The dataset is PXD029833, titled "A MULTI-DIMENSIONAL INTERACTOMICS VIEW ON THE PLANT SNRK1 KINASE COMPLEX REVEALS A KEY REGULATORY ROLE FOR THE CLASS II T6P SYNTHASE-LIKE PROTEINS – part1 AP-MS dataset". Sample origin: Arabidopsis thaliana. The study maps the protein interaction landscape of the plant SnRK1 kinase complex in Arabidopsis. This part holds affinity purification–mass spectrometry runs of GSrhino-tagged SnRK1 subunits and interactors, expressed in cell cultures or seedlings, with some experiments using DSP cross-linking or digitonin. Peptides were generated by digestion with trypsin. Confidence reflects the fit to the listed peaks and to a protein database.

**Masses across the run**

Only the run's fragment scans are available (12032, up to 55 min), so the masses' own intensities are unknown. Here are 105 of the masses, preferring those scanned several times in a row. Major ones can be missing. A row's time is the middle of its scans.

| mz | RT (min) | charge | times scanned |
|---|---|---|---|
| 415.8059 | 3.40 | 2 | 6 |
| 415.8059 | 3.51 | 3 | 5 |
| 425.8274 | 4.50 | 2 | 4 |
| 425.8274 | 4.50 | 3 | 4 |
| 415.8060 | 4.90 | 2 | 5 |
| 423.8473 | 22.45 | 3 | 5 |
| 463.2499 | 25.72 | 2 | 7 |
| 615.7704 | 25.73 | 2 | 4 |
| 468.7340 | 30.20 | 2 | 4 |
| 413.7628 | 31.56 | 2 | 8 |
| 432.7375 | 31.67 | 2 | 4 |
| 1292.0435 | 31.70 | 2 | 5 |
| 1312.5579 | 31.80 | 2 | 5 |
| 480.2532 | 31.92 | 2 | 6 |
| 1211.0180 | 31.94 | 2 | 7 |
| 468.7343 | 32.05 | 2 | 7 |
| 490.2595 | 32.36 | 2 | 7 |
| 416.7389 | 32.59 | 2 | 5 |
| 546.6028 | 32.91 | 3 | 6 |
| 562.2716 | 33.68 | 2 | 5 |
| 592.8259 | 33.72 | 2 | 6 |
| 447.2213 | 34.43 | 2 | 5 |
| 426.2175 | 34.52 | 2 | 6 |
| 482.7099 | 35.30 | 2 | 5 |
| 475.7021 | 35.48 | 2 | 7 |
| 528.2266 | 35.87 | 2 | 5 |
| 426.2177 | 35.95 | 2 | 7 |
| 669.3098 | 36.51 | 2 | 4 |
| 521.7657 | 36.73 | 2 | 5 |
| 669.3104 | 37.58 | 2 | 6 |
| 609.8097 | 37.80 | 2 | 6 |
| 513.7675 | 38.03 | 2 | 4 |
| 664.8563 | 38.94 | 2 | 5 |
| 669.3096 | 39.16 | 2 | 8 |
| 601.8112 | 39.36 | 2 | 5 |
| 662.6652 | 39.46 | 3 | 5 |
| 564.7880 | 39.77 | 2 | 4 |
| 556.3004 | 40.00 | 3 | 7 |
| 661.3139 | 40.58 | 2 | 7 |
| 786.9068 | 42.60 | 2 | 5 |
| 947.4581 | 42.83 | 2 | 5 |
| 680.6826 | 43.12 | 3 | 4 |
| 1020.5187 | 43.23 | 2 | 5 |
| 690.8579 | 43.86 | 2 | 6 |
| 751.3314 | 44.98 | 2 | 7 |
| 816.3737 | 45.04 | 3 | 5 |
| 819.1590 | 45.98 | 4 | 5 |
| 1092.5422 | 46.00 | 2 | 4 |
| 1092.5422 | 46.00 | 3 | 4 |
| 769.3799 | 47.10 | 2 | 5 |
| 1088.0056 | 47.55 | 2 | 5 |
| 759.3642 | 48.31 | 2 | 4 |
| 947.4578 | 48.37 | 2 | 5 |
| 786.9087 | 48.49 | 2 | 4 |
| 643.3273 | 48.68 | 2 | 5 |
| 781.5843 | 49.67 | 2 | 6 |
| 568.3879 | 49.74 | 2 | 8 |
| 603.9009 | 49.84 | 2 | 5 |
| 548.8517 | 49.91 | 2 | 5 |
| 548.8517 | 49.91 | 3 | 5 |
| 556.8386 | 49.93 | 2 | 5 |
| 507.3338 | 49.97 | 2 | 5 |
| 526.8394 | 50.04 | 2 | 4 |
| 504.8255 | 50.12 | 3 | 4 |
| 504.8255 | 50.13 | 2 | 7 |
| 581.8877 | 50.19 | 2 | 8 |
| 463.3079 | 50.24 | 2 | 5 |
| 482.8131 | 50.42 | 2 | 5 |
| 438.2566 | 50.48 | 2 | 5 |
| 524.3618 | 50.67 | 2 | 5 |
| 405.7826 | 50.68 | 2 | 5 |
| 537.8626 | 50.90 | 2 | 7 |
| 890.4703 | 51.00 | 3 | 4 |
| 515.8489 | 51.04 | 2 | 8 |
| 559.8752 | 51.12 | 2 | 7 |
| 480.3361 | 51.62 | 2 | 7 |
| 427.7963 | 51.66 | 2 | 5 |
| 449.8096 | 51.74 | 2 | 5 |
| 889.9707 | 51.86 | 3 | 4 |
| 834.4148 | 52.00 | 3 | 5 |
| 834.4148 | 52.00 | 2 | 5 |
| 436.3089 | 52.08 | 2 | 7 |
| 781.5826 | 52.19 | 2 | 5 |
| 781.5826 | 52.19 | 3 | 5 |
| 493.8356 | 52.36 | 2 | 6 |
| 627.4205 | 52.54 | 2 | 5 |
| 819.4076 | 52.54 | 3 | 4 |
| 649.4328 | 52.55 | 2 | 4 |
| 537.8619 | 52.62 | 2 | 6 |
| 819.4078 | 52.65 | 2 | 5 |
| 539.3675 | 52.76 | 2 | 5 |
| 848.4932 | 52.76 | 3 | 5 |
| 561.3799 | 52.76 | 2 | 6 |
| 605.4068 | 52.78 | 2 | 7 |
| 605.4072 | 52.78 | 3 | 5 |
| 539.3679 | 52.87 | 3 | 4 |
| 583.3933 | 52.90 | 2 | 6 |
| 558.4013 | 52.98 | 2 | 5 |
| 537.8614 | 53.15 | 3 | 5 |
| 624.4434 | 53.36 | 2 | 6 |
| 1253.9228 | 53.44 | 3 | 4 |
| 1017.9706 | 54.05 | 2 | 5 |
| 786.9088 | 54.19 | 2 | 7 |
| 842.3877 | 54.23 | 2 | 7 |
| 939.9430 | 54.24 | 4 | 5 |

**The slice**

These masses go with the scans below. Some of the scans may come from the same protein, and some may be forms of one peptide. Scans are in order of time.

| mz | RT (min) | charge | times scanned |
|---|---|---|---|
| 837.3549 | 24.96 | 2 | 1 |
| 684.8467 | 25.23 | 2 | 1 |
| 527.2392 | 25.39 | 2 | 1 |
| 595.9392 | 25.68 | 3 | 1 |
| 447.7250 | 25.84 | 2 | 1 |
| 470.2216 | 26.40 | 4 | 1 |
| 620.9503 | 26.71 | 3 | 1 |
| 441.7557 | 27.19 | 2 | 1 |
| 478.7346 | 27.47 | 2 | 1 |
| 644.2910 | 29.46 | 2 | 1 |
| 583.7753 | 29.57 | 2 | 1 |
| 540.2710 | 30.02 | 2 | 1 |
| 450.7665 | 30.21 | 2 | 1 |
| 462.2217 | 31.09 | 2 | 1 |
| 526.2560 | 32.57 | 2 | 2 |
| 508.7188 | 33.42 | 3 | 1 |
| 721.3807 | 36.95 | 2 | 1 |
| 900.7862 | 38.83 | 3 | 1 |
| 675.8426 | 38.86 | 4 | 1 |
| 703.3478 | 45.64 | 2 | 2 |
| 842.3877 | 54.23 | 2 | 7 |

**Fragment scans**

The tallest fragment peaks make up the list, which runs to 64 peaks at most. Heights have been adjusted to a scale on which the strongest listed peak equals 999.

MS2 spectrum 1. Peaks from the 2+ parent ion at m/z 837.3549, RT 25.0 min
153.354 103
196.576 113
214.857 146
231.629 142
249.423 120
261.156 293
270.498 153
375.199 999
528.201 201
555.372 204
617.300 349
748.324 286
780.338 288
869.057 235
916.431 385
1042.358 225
What each peak is:
375.199 y5+
916.431 y10+
617.300 y7+
261.156 y3+
780.338 y18++
Top hit: GGPGGGGGNM[Oxidation]GNQNQGGGGK - very likely
Source protein: Heavy metal-associated isoprenylated plant protein 33 (HIPP33, F4JZL7)

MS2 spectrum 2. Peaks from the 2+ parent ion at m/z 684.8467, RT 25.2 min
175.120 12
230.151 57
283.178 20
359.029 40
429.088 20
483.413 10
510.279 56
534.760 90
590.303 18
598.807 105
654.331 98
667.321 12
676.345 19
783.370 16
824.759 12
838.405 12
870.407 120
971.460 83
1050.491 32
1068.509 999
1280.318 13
What each peak is:
1068.509 y10+
870.407 y8+
598.807 y11++
654.331 y6+
534.760 y10++
971.460 y9+
230.151 internal TK
510.279 y4+
1050.491 y10-H2O+
283.178 b3-H2O+
676.345 parent-NH3++
783.370 y7+
175.120 y1+
Top hit: ATKPTSEGSPHTR - near certain
Source protein: Protein RDM16 (RDM16, Q9C7E7)

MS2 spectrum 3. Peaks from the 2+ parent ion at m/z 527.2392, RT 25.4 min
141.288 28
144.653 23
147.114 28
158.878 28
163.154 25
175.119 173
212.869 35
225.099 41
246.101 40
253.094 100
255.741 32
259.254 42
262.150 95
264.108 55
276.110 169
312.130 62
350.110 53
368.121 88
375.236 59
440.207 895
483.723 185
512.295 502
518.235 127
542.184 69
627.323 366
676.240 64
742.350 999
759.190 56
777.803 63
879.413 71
What each peak is: no ion series assigned
Top hit: unassigned

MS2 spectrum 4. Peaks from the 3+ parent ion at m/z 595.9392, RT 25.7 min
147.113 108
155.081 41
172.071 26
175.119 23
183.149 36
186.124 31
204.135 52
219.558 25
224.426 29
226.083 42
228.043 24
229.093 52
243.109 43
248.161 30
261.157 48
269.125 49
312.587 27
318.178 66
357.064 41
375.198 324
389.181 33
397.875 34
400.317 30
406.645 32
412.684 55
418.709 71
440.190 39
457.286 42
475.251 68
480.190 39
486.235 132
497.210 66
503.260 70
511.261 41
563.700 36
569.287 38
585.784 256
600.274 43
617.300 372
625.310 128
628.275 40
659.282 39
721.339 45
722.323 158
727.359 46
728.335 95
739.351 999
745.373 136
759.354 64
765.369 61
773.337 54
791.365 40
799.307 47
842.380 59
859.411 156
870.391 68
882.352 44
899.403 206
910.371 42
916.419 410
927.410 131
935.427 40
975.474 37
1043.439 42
Relative to scan 1, the neutral mass is about 112.10 Da heavier. Shared peaks include scan 1's y3+, y5+, y7+ and y10+.
What each peak is:
739.351 b10+
916.419 y10+
617.300 y7+
375.198 y5+
899.403 y10-NH3+
722.323 b10-NH3+
859.411 y9+
745.373 y8+
486.235 y6-NH3+
927.410 b12+
625.310 b9+
147.113 y1+
728.335 y8-NH3+
503.260 y6+
870.391 b11+
318.178 y4+
842.380 y9-NH3+
204.135 y2+
229.093 internal GGN
269.125 internal GGPG
261.157 y3+
721.339 b10-H2O+
243.109 internal NQ
600.274 y7-NH3+
910.371 b12-NH3+
511.261 b7+
155.081 internal GP
186.124 b2+
172.071 internal GN
Top hit: KGGPGGGGGNMGNQNQGGGGK - near certain
Source protein: Heavy metal-associated isoprenylated plant protein 33 (HIPP33, F4JZL7)

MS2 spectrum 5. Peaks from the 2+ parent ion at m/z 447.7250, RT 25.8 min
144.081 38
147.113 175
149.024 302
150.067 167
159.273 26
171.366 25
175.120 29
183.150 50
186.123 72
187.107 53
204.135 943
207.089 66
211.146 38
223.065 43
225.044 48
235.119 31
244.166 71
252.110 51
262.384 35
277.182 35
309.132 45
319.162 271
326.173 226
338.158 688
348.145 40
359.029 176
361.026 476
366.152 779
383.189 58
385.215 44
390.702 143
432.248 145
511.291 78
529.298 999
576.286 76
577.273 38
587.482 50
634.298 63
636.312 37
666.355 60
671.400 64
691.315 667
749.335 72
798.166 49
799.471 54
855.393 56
What each peak is:
529.298 y5+
204.135 y2+
366.152 b5+
338.158 a5+
691.315 b8+
319.162 y3+
326.173 internal PLD
147.113 y1+
432.248 y4+
390.702 y8++
511.291 y5-H2O+
576.286 b7+
186.123 y2-H2O+
666.355 y6+
187.107 y2-NH3+
252.110 internal GGH
183.150 internal PL-CO
309.132 internal GGGH
348.145 b5-H2O+
211.146 internal PL
235.119 internal HP
Top hit: GGGGHPLDGK - near certain
Source protein: Heavy metal-associated isoprenylated plant protein 33 (HIPP33, F4JZL7)

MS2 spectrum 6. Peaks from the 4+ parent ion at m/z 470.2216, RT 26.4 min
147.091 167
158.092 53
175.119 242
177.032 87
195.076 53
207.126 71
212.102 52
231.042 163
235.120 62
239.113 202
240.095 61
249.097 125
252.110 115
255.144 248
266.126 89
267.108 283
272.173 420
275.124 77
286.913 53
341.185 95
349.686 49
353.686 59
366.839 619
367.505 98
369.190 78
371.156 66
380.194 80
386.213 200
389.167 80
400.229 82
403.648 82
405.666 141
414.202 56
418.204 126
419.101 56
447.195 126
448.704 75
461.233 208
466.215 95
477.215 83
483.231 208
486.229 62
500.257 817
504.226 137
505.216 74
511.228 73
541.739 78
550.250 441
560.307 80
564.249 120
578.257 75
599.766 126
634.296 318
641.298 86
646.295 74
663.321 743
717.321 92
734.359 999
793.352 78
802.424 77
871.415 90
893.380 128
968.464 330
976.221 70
What each peak is:
734.359 y6+
500.257 y4+
663.321 y5+
272.173 y2+
968.464 y8+
255.144 y2-NH3+
175.119 y1+
483.231 y4-NH3+
239.113 b2-H2O+
386.213 y3+
504.226 b8++
893.380 b7-NH3+
447.195 b7-NH3++
599.766 b10-NH3++
564.249 b9-NH3++
252.110 internal HN
717.321 y6-NH3+
871.415 y7+
266.126 b6+++
641.298 b5-H2O+
389.167 internal HHN
369.190 y3-NH3+
275.124 internal HH
646.295 y5-NH3+
505.216 b4-NH3+
207.126 internal PH-CO
235.120 internal PH
240.095 b2-NH3+
158.092 y1-NH3+
212.102 internal NP
Top hit: QQQHHHNPHAYNNPR - near certain
Source protein: UBP1-associated protein 2A (UBA2A, Q9LES2)

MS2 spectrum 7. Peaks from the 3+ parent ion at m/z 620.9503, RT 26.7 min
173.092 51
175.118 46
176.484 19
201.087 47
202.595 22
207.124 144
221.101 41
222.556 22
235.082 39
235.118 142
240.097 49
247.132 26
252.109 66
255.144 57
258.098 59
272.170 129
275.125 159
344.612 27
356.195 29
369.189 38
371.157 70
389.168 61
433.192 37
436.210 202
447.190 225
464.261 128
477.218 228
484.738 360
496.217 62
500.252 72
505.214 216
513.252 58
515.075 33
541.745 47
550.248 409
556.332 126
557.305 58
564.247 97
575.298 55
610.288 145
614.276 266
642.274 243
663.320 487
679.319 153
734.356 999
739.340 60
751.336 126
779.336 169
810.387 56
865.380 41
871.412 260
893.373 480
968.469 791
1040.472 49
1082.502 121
Compared with scan 6, this peptide measures about 17.03 Da lighter. Recurring here: scan 6's y1+, y2+, y4+, y5+, y6+, y7+ and y8+.
What each peak is:
734.356 y6+
968.469 y8+
663.320 y5+
893.373 b7+
484.738 y8++
614.276 a5+
871.412 y7+
642.274 b5+
477.218 a4+
447.190 b7++
505.214 b4+
436.210 y7++
779.336 b6+
275.125 internal HH
610.288 y10++
207.124 internal PH-CO
235.118 internal PH
272.170 y2+
751.336 a6+
1082.502 y9+
564.247 b9++
500.252 y4+
252.109 internal HN
389.168 internal HHN
255.144 y2-NH3+
240.097 b2+
175.118 y1+
865.380 a7+
369.189 y3-NH3+
247.132 internal HH-CO
Top hit: [Gln->pyro-Glu]-QQQHHHNPHAYNNPR - near certain
Source protein: UBP1-associated protein 2A (UBA2A, Q9LES2)

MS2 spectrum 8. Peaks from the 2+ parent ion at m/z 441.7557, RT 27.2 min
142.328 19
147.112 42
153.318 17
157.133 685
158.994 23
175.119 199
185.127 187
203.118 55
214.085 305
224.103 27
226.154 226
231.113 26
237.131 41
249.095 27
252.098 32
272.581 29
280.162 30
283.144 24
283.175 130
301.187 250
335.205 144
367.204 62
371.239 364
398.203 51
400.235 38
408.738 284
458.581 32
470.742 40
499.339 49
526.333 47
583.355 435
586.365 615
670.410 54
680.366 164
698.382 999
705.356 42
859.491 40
What each peak is:
698.382 y7+
157.133 a2+
583.355 y6+
301.187 y3+
226.154 internal PK
185.127 b2+
680.366 y7-H2O+
283.175 y3-H2O+
398.203 internal DGPK
526.333 y5+
147.112 y1+
Top hit: AIDGPKPGK - near certain
Source protein: UBP1-associated protein 2A (UBA2A, Q9LES2)

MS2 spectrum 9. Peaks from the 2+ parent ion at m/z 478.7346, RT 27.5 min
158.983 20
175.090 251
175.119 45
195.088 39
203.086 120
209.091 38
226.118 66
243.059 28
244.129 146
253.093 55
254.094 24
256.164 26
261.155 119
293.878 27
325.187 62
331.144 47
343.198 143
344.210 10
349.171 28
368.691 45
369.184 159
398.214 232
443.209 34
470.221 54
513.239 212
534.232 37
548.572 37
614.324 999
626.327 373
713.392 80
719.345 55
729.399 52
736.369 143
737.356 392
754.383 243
What each peak is:
737.356 y7-NH3+
626.327 y6+
175.090 a2+
754.383 y7+
398.214 y4+
513.239 y5+
369.184 y7-NH3++
244.129 y3-NH3+
736.369 y7-H2O+
203.086 b2+
261.155 y3+
253.093 internal DH
470.221 parent-NH3++
331.144 b3+
368.691 y7-H2O++
195.088 internal HG
443.209 y8++
Top hit: AMQIDHGGK - near certain
Source protein: Heavy metal-associated isoprenylated plant protein 33 (HIPP33, F4JZL7)

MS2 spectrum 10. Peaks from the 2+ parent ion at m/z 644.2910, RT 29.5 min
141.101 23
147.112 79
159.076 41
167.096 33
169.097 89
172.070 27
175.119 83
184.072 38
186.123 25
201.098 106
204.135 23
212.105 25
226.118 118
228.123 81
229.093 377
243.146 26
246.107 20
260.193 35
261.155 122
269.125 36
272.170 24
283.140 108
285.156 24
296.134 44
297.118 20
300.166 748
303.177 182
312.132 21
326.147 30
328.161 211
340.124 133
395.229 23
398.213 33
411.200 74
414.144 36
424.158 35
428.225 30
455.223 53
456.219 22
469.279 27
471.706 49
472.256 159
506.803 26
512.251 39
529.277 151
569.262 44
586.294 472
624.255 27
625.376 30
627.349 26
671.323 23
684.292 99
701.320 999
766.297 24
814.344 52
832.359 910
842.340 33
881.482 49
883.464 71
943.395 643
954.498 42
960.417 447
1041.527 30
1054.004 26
What each peak is:
701.320 y8+
832.359 y9+
300.166 a5+
943.395 y10-NH3+
586.294 y7+
960.417 y10+
229.093 b4+
328.161 b5+
529.277 y6+
261.155 y3+
201.098 a4+
684.292 y8-NH3+
147.112 y1+
455.223 y5-NH3+
569.262 y7-NH3+
269.125 internal GPN
326.147 internal GGPN
428.225 a6+
172.070 b3+
243.146 y3-H2O+
186.123 y2-H2O+
285.156 internal GVQ
204.135 y2+
456.219 b6+
Top hit: GGGGVQMN[Deamidated]GGPNGGK - near certain
Source protein: Heavy metal-associated isoprenylated plant protein 33 (HIPP33, F4JZL7)

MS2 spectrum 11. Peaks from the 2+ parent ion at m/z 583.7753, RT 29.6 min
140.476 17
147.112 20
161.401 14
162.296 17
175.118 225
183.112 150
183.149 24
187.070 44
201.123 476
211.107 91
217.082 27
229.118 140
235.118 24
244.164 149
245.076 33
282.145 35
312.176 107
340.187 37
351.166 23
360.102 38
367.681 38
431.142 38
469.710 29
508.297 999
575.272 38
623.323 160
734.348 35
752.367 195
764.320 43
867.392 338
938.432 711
What each peak is:
508.297 y4+
938.432 y8+
201.123 a2+
867.392 y7+
175.118 y1+
752.367 y6+
623.323 y5+
229.118 b2+
312.176 y2+
211.107 b2-H2O+
187.070 internal AD
431.142 internal ADED
360.102 internal DED
367.681 y6-H2O++
282.145 b3-H2O+
734.348 y6-H2O+
245.076 internal DE
217.082 internal DE-CO
Top hit: EVADEDPVHR - near certain
Source protein: UBP1-associated protein 2A (UBA2A, Q9LES2)

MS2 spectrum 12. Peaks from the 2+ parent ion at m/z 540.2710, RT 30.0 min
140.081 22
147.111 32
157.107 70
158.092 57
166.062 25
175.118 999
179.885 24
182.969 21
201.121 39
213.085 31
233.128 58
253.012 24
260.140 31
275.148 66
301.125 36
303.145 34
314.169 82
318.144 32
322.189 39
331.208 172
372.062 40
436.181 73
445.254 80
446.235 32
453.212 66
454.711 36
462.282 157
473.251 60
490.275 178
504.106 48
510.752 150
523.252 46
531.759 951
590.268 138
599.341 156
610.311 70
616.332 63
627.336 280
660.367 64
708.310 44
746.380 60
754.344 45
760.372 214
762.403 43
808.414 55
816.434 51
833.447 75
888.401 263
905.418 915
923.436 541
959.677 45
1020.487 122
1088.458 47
What each peak is:
175.118 y1+
531.759 parent-NH3++
905.418 b7+
923.436 y7+
627.336 b5+
888.401 b7-NH3+
760.372 y6+
490.275 b4+
462.282 a4+
599.341 a5+
590.268 y4+
314.169 b5++
436.181 y3-NH3+
610.311 b5-NH3+
157.107 y1-H2O+
453.212 y3+
473.251 b4-NH3+
158.092 y1-NH3+
303.145 b2-NH3+
Top hit: RYGIHYDR - near certain
Source protein: THO complex subunit 4B (ALY2, Q8L719)

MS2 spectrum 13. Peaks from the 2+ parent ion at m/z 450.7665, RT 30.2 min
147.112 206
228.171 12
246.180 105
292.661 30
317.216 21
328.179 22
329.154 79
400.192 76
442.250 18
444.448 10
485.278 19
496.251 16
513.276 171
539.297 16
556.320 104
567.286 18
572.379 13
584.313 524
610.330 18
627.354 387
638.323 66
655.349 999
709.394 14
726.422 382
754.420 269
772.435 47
What each peak is:
655.349 b7+
584.313 b6+
627.354 a7+
726.422 y8-H2O+
754.420 b8+
147.112 y1+
513.276 b5+
246.180 y2+
556.320 a6+
329.154 b3+
400.192 b4+
638.323 b7-NH3+
292.661 b6++
328.179 b7++
317.216 y3+
485.278 a5+
567.286 b6-NH3+
442.250 parent-NH3++
496.251 b5-NH3+
572.379 y6+
228.171 y2-H2O+
Top hit: RGDALAAVK - near certain
Source protein: THO complex subunit 4B (ALY2, Q8L719) (or a close relative)

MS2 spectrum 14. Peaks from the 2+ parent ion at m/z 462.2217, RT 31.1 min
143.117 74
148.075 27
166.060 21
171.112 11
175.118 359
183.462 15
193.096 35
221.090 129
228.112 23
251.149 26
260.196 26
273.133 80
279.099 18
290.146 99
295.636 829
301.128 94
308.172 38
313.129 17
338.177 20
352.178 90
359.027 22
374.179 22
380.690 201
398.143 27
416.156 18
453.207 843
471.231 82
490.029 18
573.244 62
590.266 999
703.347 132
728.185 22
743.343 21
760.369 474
Against scan 12, this peptide measures about 156.10 Da lighter. Shared peaks include that scan's y1+, y3+, y4+ and y6+. Shifted by that mass: that scan's b5+ to 471.231 (b4+ here).
What each peak is:
590.266 y4+
453.207 y3+
295.636 y4++
760.369 y6+
175.118 y1+
380.690 y6++
703.347 y5+
221.090 b2+
290.146 y2+
301.128 internal HY
352.178 y5++
471.231 b4+
273.133 internal HY-CO
143.117 internal GI-CO
573.244 y4-NH3+
308.172 internal GIH
193.096 a2+
251.149 internal IH
743.343 y6-NH3+
416.156 internal HYD
171.112 internal GI
Top hit: YGIHYDR - near certain
Source protein: THO complex subunit 4B (ALY2, Q8L719)

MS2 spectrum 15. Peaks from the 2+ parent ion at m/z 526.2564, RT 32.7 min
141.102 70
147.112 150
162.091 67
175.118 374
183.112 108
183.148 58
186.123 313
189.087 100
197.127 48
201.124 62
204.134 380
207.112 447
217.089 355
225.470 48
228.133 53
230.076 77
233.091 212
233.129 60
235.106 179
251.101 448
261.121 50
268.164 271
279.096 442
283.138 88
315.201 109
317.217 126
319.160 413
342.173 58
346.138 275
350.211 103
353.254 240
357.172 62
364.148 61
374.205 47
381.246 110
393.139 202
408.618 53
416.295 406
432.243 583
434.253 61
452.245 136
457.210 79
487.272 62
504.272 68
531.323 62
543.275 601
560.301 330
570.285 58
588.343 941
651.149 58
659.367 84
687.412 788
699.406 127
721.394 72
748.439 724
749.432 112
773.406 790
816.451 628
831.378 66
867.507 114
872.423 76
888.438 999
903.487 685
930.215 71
What each peak is:
888.438 y8+
773.406 y7+
543.275 y5-NH3+
432.243 y4+
251.101 a2+
279.096 b2+
319.160 y3+
204.134 y2+
560.301 y5+
186.123 y2-H2O+
393.139 b3+
147.112 y1+
659.367 y6+
342.173 internal NVQ
Top hit: YN[Deamidated]NVQLDGK - near certain
Source protein: THO complex subunit 4B (ALY2, Q8L719)

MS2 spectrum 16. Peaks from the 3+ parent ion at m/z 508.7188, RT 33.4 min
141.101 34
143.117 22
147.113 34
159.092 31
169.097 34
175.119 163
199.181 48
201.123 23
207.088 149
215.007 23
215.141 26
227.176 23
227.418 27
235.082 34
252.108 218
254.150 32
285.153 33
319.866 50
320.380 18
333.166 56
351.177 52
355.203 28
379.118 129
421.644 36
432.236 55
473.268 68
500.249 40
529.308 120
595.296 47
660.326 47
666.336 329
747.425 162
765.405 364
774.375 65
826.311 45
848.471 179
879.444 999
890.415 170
What each peak is: no ion series assigned
Top hit: no reliable match

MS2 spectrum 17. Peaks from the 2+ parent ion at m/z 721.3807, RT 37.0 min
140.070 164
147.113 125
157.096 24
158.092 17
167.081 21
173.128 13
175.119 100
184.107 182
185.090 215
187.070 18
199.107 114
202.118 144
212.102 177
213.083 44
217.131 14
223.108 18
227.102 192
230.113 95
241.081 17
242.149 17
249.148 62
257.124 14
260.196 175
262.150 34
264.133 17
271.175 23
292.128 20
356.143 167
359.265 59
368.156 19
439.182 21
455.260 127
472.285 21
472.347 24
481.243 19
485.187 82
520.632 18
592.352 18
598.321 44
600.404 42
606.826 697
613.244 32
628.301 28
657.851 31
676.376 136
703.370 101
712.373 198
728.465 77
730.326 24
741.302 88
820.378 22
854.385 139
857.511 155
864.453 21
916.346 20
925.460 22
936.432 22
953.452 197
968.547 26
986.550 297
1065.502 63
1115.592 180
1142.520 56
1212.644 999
What each peak is:
1212.644 y10+
606.826 y10++
986.550 y8+
712.373 parent-H2O++
227.102 internal PE
1115.592 y9+
212.102 b2-H2O+
260.196 y2+
356.143 internal PEE
857.511 y7+
202.118 a2+
147.113 y1+
199.107 internal TP
230.113 b2+
741.302 internal PEEEQQ
485.187 internal PEEE
728.465 y6+
359.265 y3+
600.404 y5+
613.244 internal PEEEQ
968.547 y8-H2O+
472.347 y4+
439.182 b4-NH3+
242.149 internal QL
257.124 internal QQ
Top hit: QTPEEEQQLVIK - near certain
Source protein: UBP1-associated protein 2A (UBA2A, Q9LES2)

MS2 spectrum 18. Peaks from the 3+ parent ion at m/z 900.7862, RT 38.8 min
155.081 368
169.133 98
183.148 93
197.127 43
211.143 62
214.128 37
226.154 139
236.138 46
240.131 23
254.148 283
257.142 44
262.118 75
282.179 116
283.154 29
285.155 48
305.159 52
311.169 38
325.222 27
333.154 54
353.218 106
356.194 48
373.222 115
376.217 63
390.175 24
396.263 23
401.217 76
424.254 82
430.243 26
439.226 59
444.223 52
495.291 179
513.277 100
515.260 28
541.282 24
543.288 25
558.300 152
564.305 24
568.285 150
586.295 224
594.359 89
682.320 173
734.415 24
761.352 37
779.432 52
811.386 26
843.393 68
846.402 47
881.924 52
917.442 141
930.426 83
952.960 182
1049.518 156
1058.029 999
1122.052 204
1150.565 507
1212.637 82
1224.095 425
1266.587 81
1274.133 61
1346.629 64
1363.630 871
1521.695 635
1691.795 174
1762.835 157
What each peak is:
1058.029 y21++
1363.630 y12+
1521.695 y14+
1150.565 y24++
1224.095 y25++
155.081 b2+
254.148 b3+
586.295 b7+
1122.052 y23++
952.960 y19++
495.291 internal PIAAAA
1691.795 y16+
682.320 y12++
1762.835 y17+
1049.518 y21-NH3++
558.300 a7+
568.285 b7-H2O+
917.442 y18++
226.154 a3+
282.179 internal API
373.222 a4+
353.218 internal APIA
513.277 y4+
169.133 internal PV-CO
183.148 internal PI-CO
930.426 y8+
424.254 internal PIAAA
1266.587 y11+
401.217 b4+
262.118 internal FGG
843.393 y7+
376.217 y3+
211.143 internal PI
333.154 internal FGGA
881.924 y17++
285.155 internal AAAA
846.402 y16++
236.138 b3-H2O+
257.142 y4++
197.127 internal PV
761.352 y14++
515.260 b6+
240.131 internal APA
Top hit: GPVFGGAPIAAAAVSAPAQHSNSEHTQK - near certain
Source protein: UBP1-associated protein 2A (UBA2A, Q9LES2)

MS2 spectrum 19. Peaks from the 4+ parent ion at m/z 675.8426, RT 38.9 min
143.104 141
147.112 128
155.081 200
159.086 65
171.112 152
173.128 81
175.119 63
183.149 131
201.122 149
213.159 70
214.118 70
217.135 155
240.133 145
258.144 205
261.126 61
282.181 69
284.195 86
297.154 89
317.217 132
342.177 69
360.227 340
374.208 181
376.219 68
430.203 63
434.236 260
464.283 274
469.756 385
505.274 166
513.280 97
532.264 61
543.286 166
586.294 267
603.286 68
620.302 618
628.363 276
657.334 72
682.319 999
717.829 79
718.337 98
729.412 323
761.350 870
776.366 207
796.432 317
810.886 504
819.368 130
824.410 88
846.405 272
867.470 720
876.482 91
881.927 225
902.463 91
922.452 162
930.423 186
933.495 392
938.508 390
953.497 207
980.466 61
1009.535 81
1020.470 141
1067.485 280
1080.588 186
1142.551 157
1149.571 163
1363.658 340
The same neutral mass as scan 18, at another charge and at about the same time. The peaks in common include that scan's b7+, y3+, y4+, y8+, y12++, y14++, y16++ and y17++.
What each peak is:
682.319 y12++
761.350 y14++
867.470 b10+
810.886 y15++
938.508 b11+
796.432 b9+
1067.485 y9+
846.405 y16++
586.294 b7+
881.927 y17++
258.144 y2-NH3+
155.081 b2+
930.423 y8+
1080.588 b13+
171.112 internal AV
240.133 internal APA
147.112 y1+
718.337 y13++ isotope
513.280 y4+
297.154 internal PAQ
1009.535 b12+
717.829 y13++
214.118 internal AAA
282.181 internal API
376.219 y3+
Top hit: GPVFGGAPIAAAAVSAPAQHSNSEHTQK - near certain
Source protein: UBP1-associated protein 2A (UBA2A, Q9LES2)

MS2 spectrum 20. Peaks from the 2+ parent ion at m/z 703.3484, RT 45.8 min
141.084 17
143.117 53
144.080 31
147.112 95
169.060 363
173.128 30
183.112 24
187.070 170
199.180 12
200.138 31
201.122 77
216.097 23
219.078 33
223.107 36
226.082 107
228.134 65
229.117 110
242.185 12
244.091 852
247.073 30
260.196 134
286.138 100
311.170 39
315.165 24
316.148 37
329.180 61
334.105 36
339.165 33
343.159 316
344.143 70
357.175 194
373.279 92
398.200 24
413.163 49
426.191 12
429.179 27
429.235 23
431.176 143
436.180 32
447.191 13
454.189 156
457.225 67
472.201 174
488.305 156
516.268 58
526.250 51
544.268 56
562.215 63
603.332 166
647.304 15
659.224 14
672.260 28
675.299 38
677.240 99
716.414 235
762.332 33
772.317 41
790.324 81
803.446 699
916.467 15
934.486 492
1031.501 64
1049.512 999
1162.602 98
What each peak is:
1049.512 y9+
244.091 b3+
803.446 y7+
934.486 y8+
169.060 b2-H2O+
343.159 internal GGLD
716.414 y6+
357.175 b4+
472.201 b5+
187.070 b2+
603.332 y5+
488.305 y4+
454.189 b5-H2O+
431.176 internal SLDD
260.196 y2+
229.117 internal LD
226.082 b3-H2O+
286.138 internal GLD
1162.602 y10+
147.112 y1+
373.279 y3+
201.122 internal SL
344.143 internal LDD
457.225 internal LDDI
228.134 internal GGL
1031.501 y9-H2O+
329.180 a4+
316.148 internal SLD
334.105 internal DMS
219.078 internal MS
339.165 b4-H2O+
173.128 internal SL-CO
247.073 internal DM
672.260 b7-H2O+
183.112 internal SL-H2O
216.097 a3+
916.467 y8-H2O+
447.191 internal LDMS
242.185 y2-H2O+
Top hit: [Acetyl]-SGGLDMSLDDIIK - near certain
Source protein: THO complex subunit 4B (ALY2, Q8L719)

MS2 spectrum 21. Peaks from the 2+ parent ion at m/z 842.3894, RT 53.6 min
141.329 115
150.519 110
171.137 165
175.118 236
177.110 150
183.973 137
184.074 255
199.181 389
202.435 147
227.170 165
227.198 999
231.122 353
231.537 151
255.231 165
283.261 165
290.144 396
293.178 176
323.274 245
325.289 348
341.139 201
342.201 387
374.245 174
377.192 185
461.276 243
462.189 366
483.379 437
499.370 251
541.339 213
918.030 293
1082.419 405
What each peak is: no ion series assigned
Top hit: no reliable match

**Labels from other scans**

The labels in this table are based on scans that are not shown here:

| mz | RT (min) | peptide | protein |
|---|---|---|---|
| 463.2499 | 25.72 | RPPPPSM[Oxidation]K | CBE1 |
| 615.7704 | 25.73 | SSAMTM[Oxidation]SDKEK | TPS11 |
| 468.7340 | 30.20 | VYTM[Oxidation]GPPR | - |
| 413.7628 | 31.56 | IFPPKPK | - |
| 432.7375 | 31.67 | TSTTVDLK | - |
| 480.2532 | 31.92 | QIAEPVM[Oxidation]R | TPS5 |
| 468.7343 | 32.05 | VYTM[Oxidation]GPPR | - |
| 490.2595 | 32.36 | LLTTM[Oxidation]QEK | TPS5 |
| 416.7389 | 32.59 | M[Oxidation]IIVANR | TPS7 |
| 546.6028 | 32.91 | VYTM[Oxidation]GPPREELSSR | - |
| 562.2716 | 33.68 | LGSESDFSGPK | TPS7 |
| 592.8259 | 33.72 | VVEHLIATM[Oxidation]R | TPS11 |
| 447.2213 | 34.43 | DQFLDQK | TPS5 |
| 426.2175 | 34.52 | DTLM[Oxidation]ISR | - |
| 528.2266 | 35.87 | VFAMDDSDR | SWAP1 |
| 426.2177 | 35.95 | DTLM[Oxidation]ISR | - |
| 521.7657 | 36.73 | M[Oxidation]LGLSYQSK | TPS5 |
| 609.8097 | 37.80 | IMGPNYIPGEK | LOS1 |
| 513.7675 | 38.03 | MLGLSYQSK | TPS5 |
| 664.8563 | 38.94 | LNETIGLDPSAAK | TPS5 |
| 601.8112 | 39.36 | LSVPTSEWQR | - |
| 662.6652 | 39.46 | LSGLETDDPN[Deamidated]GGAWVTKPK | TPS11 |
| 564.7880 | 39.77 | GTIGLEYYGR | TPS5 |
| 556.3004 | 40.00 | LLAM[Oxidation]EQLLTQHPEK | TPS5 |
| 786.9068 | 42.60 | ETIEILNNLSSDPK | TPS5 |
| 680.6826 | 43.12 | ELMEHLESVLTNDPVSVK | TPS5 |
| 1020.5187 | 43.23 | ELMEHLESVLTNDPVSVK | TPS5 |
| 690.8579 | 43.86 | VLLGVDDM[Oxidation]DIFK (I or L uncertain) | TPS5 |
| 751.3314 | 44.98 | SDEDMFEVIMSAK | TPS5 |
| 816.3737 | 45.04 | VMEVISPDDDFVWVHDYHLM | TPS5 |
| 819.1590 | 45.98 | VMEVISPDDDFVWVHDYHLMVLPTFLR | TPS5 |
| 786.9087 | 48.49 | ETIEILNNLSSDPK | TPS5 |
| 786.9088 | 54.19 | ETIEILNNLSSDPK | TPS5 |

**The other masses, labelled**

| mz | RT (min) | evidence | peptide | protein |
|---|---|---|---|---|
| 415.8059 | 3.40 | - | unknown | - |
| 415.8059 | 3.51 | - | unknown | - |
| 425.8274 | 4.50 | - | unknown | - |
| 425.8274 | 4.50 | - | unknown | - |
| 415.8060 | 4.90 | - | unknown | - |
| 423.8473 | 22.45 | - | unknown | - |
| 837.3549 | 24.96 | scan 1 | GGPGGGGGNM[Oxidation]GNQNQGGGGK | HIPP33 |
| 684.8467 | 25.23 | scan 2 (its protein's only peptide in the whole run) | ATKPTSEGSPHTR | RDM16 (rests on one peptide) |
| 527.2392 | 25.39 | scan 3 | unknown | - |
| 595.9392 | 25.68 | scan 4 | KGGPGGGGGNMGNQNQGGGGK | HIPP33 |
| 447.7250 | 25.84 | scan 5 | GGGGHPLDGK | HIPP33 |
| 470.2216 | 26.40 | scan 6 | QQQHHHNPHAYNNPR | UBA2A |
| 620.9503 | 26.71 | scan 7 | [Gln->pyro-Glu]-QQQHHHNPHAYNNPR | UBA2A |
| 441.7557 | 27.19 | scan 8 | AIDGPKPGK | UBA2A |
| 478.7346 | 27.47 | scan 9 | AMQIDHGGK | HIPP33 |
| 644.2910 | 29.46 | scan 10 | GGGGVQMN[Deamidated]GGPNGGK | HIPP33 |
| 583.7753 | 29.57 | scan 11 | EVADEDPVHR | UBA2A |
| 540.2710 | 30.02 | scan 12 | RYGIHYDR | ALY2 |
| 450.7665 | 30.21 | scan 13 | RGDALAAVK | ALY2 (or a close relative) |
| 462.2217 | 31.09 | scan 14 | YGIHYDR | ALY2 |
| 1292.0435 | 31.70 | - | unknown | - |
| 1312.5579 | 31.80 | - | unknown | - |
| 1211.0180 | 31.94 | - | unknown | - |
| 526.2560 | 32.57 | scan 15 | YN[Deamidated]NVQLDGK | ALY2 |
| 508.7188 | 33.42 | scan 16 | unknown | - |
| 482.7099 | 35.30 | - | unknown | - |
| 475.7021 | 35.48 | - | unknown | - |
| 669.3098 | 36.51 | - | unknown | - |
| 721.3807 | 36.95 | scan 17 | QTPEEEQQLVIK | UBA2A |
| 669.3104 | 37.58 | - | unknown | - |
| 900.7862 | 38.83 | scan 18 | GPVFGGAPIAAAAVSAPAQHSNSEHTQK | UBA2A |
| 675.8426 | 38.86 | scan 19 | GPVFGGAPIAAAAVSAPAQHSNSEHTQK | UBA2A |
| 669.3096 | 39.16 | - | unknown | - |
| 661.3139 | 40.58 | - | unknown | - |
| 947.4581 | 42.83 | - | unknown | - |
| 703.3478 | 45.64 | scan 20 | [Acetyl]-SGGLDMSLDDIIK | ALY2 |
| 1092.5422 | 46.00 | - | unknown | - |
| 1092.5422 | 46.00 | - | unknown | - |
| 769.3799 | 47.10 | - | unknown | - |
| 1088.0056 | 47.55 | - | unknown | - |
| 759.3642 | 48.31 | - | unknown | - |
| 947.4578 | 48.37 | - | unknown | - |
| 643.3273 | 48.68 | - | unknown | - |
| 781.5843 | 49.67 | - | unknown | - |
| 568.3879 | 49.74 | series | probably a PEG-type polymer or detergent, one of a series 44.026 Da apart in neutral mass | - |
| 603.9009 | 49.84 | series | probably a PEG-type polymer or detergent, one of a series 44.026 Da apart in neutral mass | - |
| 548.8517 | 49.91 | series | probably a PEG-type polymer or detergent, one of a series 44.026 Da apart in neutral mass | - |
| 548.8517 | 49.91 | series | probably a PEG-type polymer or detergent, one of a series 44.026 Da apart in neutral mass | - |
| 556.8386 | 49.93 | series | probably a PEG-type polymer or detergent, one of a series 44.026 Da apart in neutral mass | - |
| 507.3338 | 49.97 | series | probably a PEG-type polymer or detergent, one of a series 44.026 Da apart in neutral mass | - |
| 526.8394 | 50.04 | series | probably a PEG-type polymer or detergent, one of a series 44.026 Da apart in neutral mass | - |
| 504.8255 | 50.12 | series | probably a PEG-type polymer or detergent, one of a series 44.026 Da apart in neutral mass | - |
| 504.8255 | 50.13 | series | probably a PEG-type polymer or detergent, one of a series 44.026 Da apart in neutral mass | - |
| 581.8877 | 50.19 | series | probably a PEG-type polymer or detergent, one of a series 44.026 Da apart in neutral mass | - |
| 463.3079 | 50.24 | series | probably a PEG-type polymer or detergent, one of a series 44.026 Da apart in neutral mass | - |
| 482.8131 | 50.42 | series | probably a PEG-type polymer or detergent, one of a series 44.026 Da apart in neutral mass | - |
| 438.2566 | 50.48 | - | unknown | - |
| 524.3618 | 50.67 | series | probably a PEG-type polymer or detergent, one of a series 44.026 Da apart in neutral mass | - |
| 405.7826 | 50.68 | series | probably a PEG-type polymer or detergent, one of a series 44.026 Da apart in neutral mass | - |
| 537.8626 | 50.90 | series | probably a PEG-type polymer or detergent, one of a series 44.026 Da apart in neutral mass | - |
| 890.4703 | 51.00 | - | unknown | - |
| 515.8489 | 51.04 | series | probably a PEG-type polymer or detergent, one of a series 44.026 Da apart in neutral mass | - |
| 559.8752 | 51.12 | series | probably a PEG-type polymer or detergent, one of a series 44.026 Da apart in neutral mass | - |
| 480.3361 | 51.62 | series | probably a PEG-type polymer or detergent, one of a series 44.026 Da apart in neutral mass | - |
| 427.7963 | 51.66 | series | probably a PEG-type polymer or detergent, one of a series 44.026 Da apart in neutral mass | - |
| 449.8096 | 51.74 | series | probably a PEG-type polymer or detergent, one of a series 44.026 Da apart in neutral mass | - |
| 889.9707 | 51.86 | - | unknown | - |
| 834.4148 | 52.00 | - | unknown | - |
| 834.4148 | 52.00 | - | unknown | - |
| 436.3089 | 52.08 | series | probably a PEG-type polymer or detergent, one of a series 44.026 Da apart in neutral mass | - |
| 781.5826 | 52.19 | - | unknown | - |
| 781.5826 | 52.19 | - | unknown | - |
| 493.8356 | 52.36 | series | probably a PEG-type polymer or detergent, one of a series 44.026 Da apart in neutral mass | - |
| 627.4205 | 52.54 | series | probably a PEG-type polymer or detergent, one of a series 44.026 Da apart in neutral mass | - |
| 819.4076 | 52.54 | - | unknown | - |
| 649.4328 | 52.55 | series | probably a PEG-type polymer or detergent, one of a series 44.026 Da apart in neutral mass | - |
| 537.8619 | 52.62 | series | probably a PEG-type polymer or detergent, one of a series 44.026 Da apart in neutral mass | - |
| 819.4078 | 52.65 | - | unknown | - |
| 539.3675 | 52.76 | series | probably a PEG-type polymer or detergent, one of a series 44.026 Da apart in neutral mass | - |
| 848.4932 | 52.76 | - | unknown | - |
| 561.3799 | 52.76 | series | probably a PEG-type polymer or detergent, one of a series 44.026 Da apart in neutral mass | - |
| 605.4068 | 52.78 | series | probably a PEG-type polymer or detergent, one of a series 44.026 Da apart in neutral mass | - |
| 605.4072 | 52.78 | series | probably a PEG-type polymer or detergent, one of a series 44.026 Da apart in neutral mass | - |
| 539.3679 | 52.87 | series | probably a PEG-type polymer or detergent, one of a series 44.026 Da apart in neutral mass | - |
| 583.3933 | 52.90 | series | probably a PEG-type polymer or detergent, one of a series 44.026 Da apart in neutral mass | - |
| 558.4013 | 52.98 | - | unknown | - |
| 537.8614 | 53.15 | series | probably a PEG-type polymer or detergent, one of a series 44.026 Da apart in neutral mass | - |
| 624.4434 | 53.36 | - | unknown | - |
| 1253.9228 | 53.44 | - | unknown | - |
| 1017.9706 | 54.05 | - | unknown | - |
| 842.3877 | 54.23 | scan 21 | unknown | - |
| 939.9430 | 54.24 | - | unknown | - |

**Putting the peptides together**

- Scans 1, 4, 5, 9 and 10: 5 peptides of Heavy metal-associated isoprenylated plant protein 33 (HIPP33, F4JZL7). These scans cover residues 96-104, 323-343, 348-357 and 370-384 of its 587 residues.
- Scans 6, 7, 8, 11, 17, 18 and 19: 5 peptides of UBP1-associated protein 2A (UBA2A, Q9LES2). These scans cover residues 24-35, 131-140, 218-245 and 320-343 of its 478 residues.
- Scans 12, 13, 14, 15 and 20: 5 peptides of THO complex subunit 4B (ALY2, Q8L719). These scans cover residues 2-14, 136-143, 158-166 and 168-176 of its 292 residues. 1 of the peptides could also come from a close relative.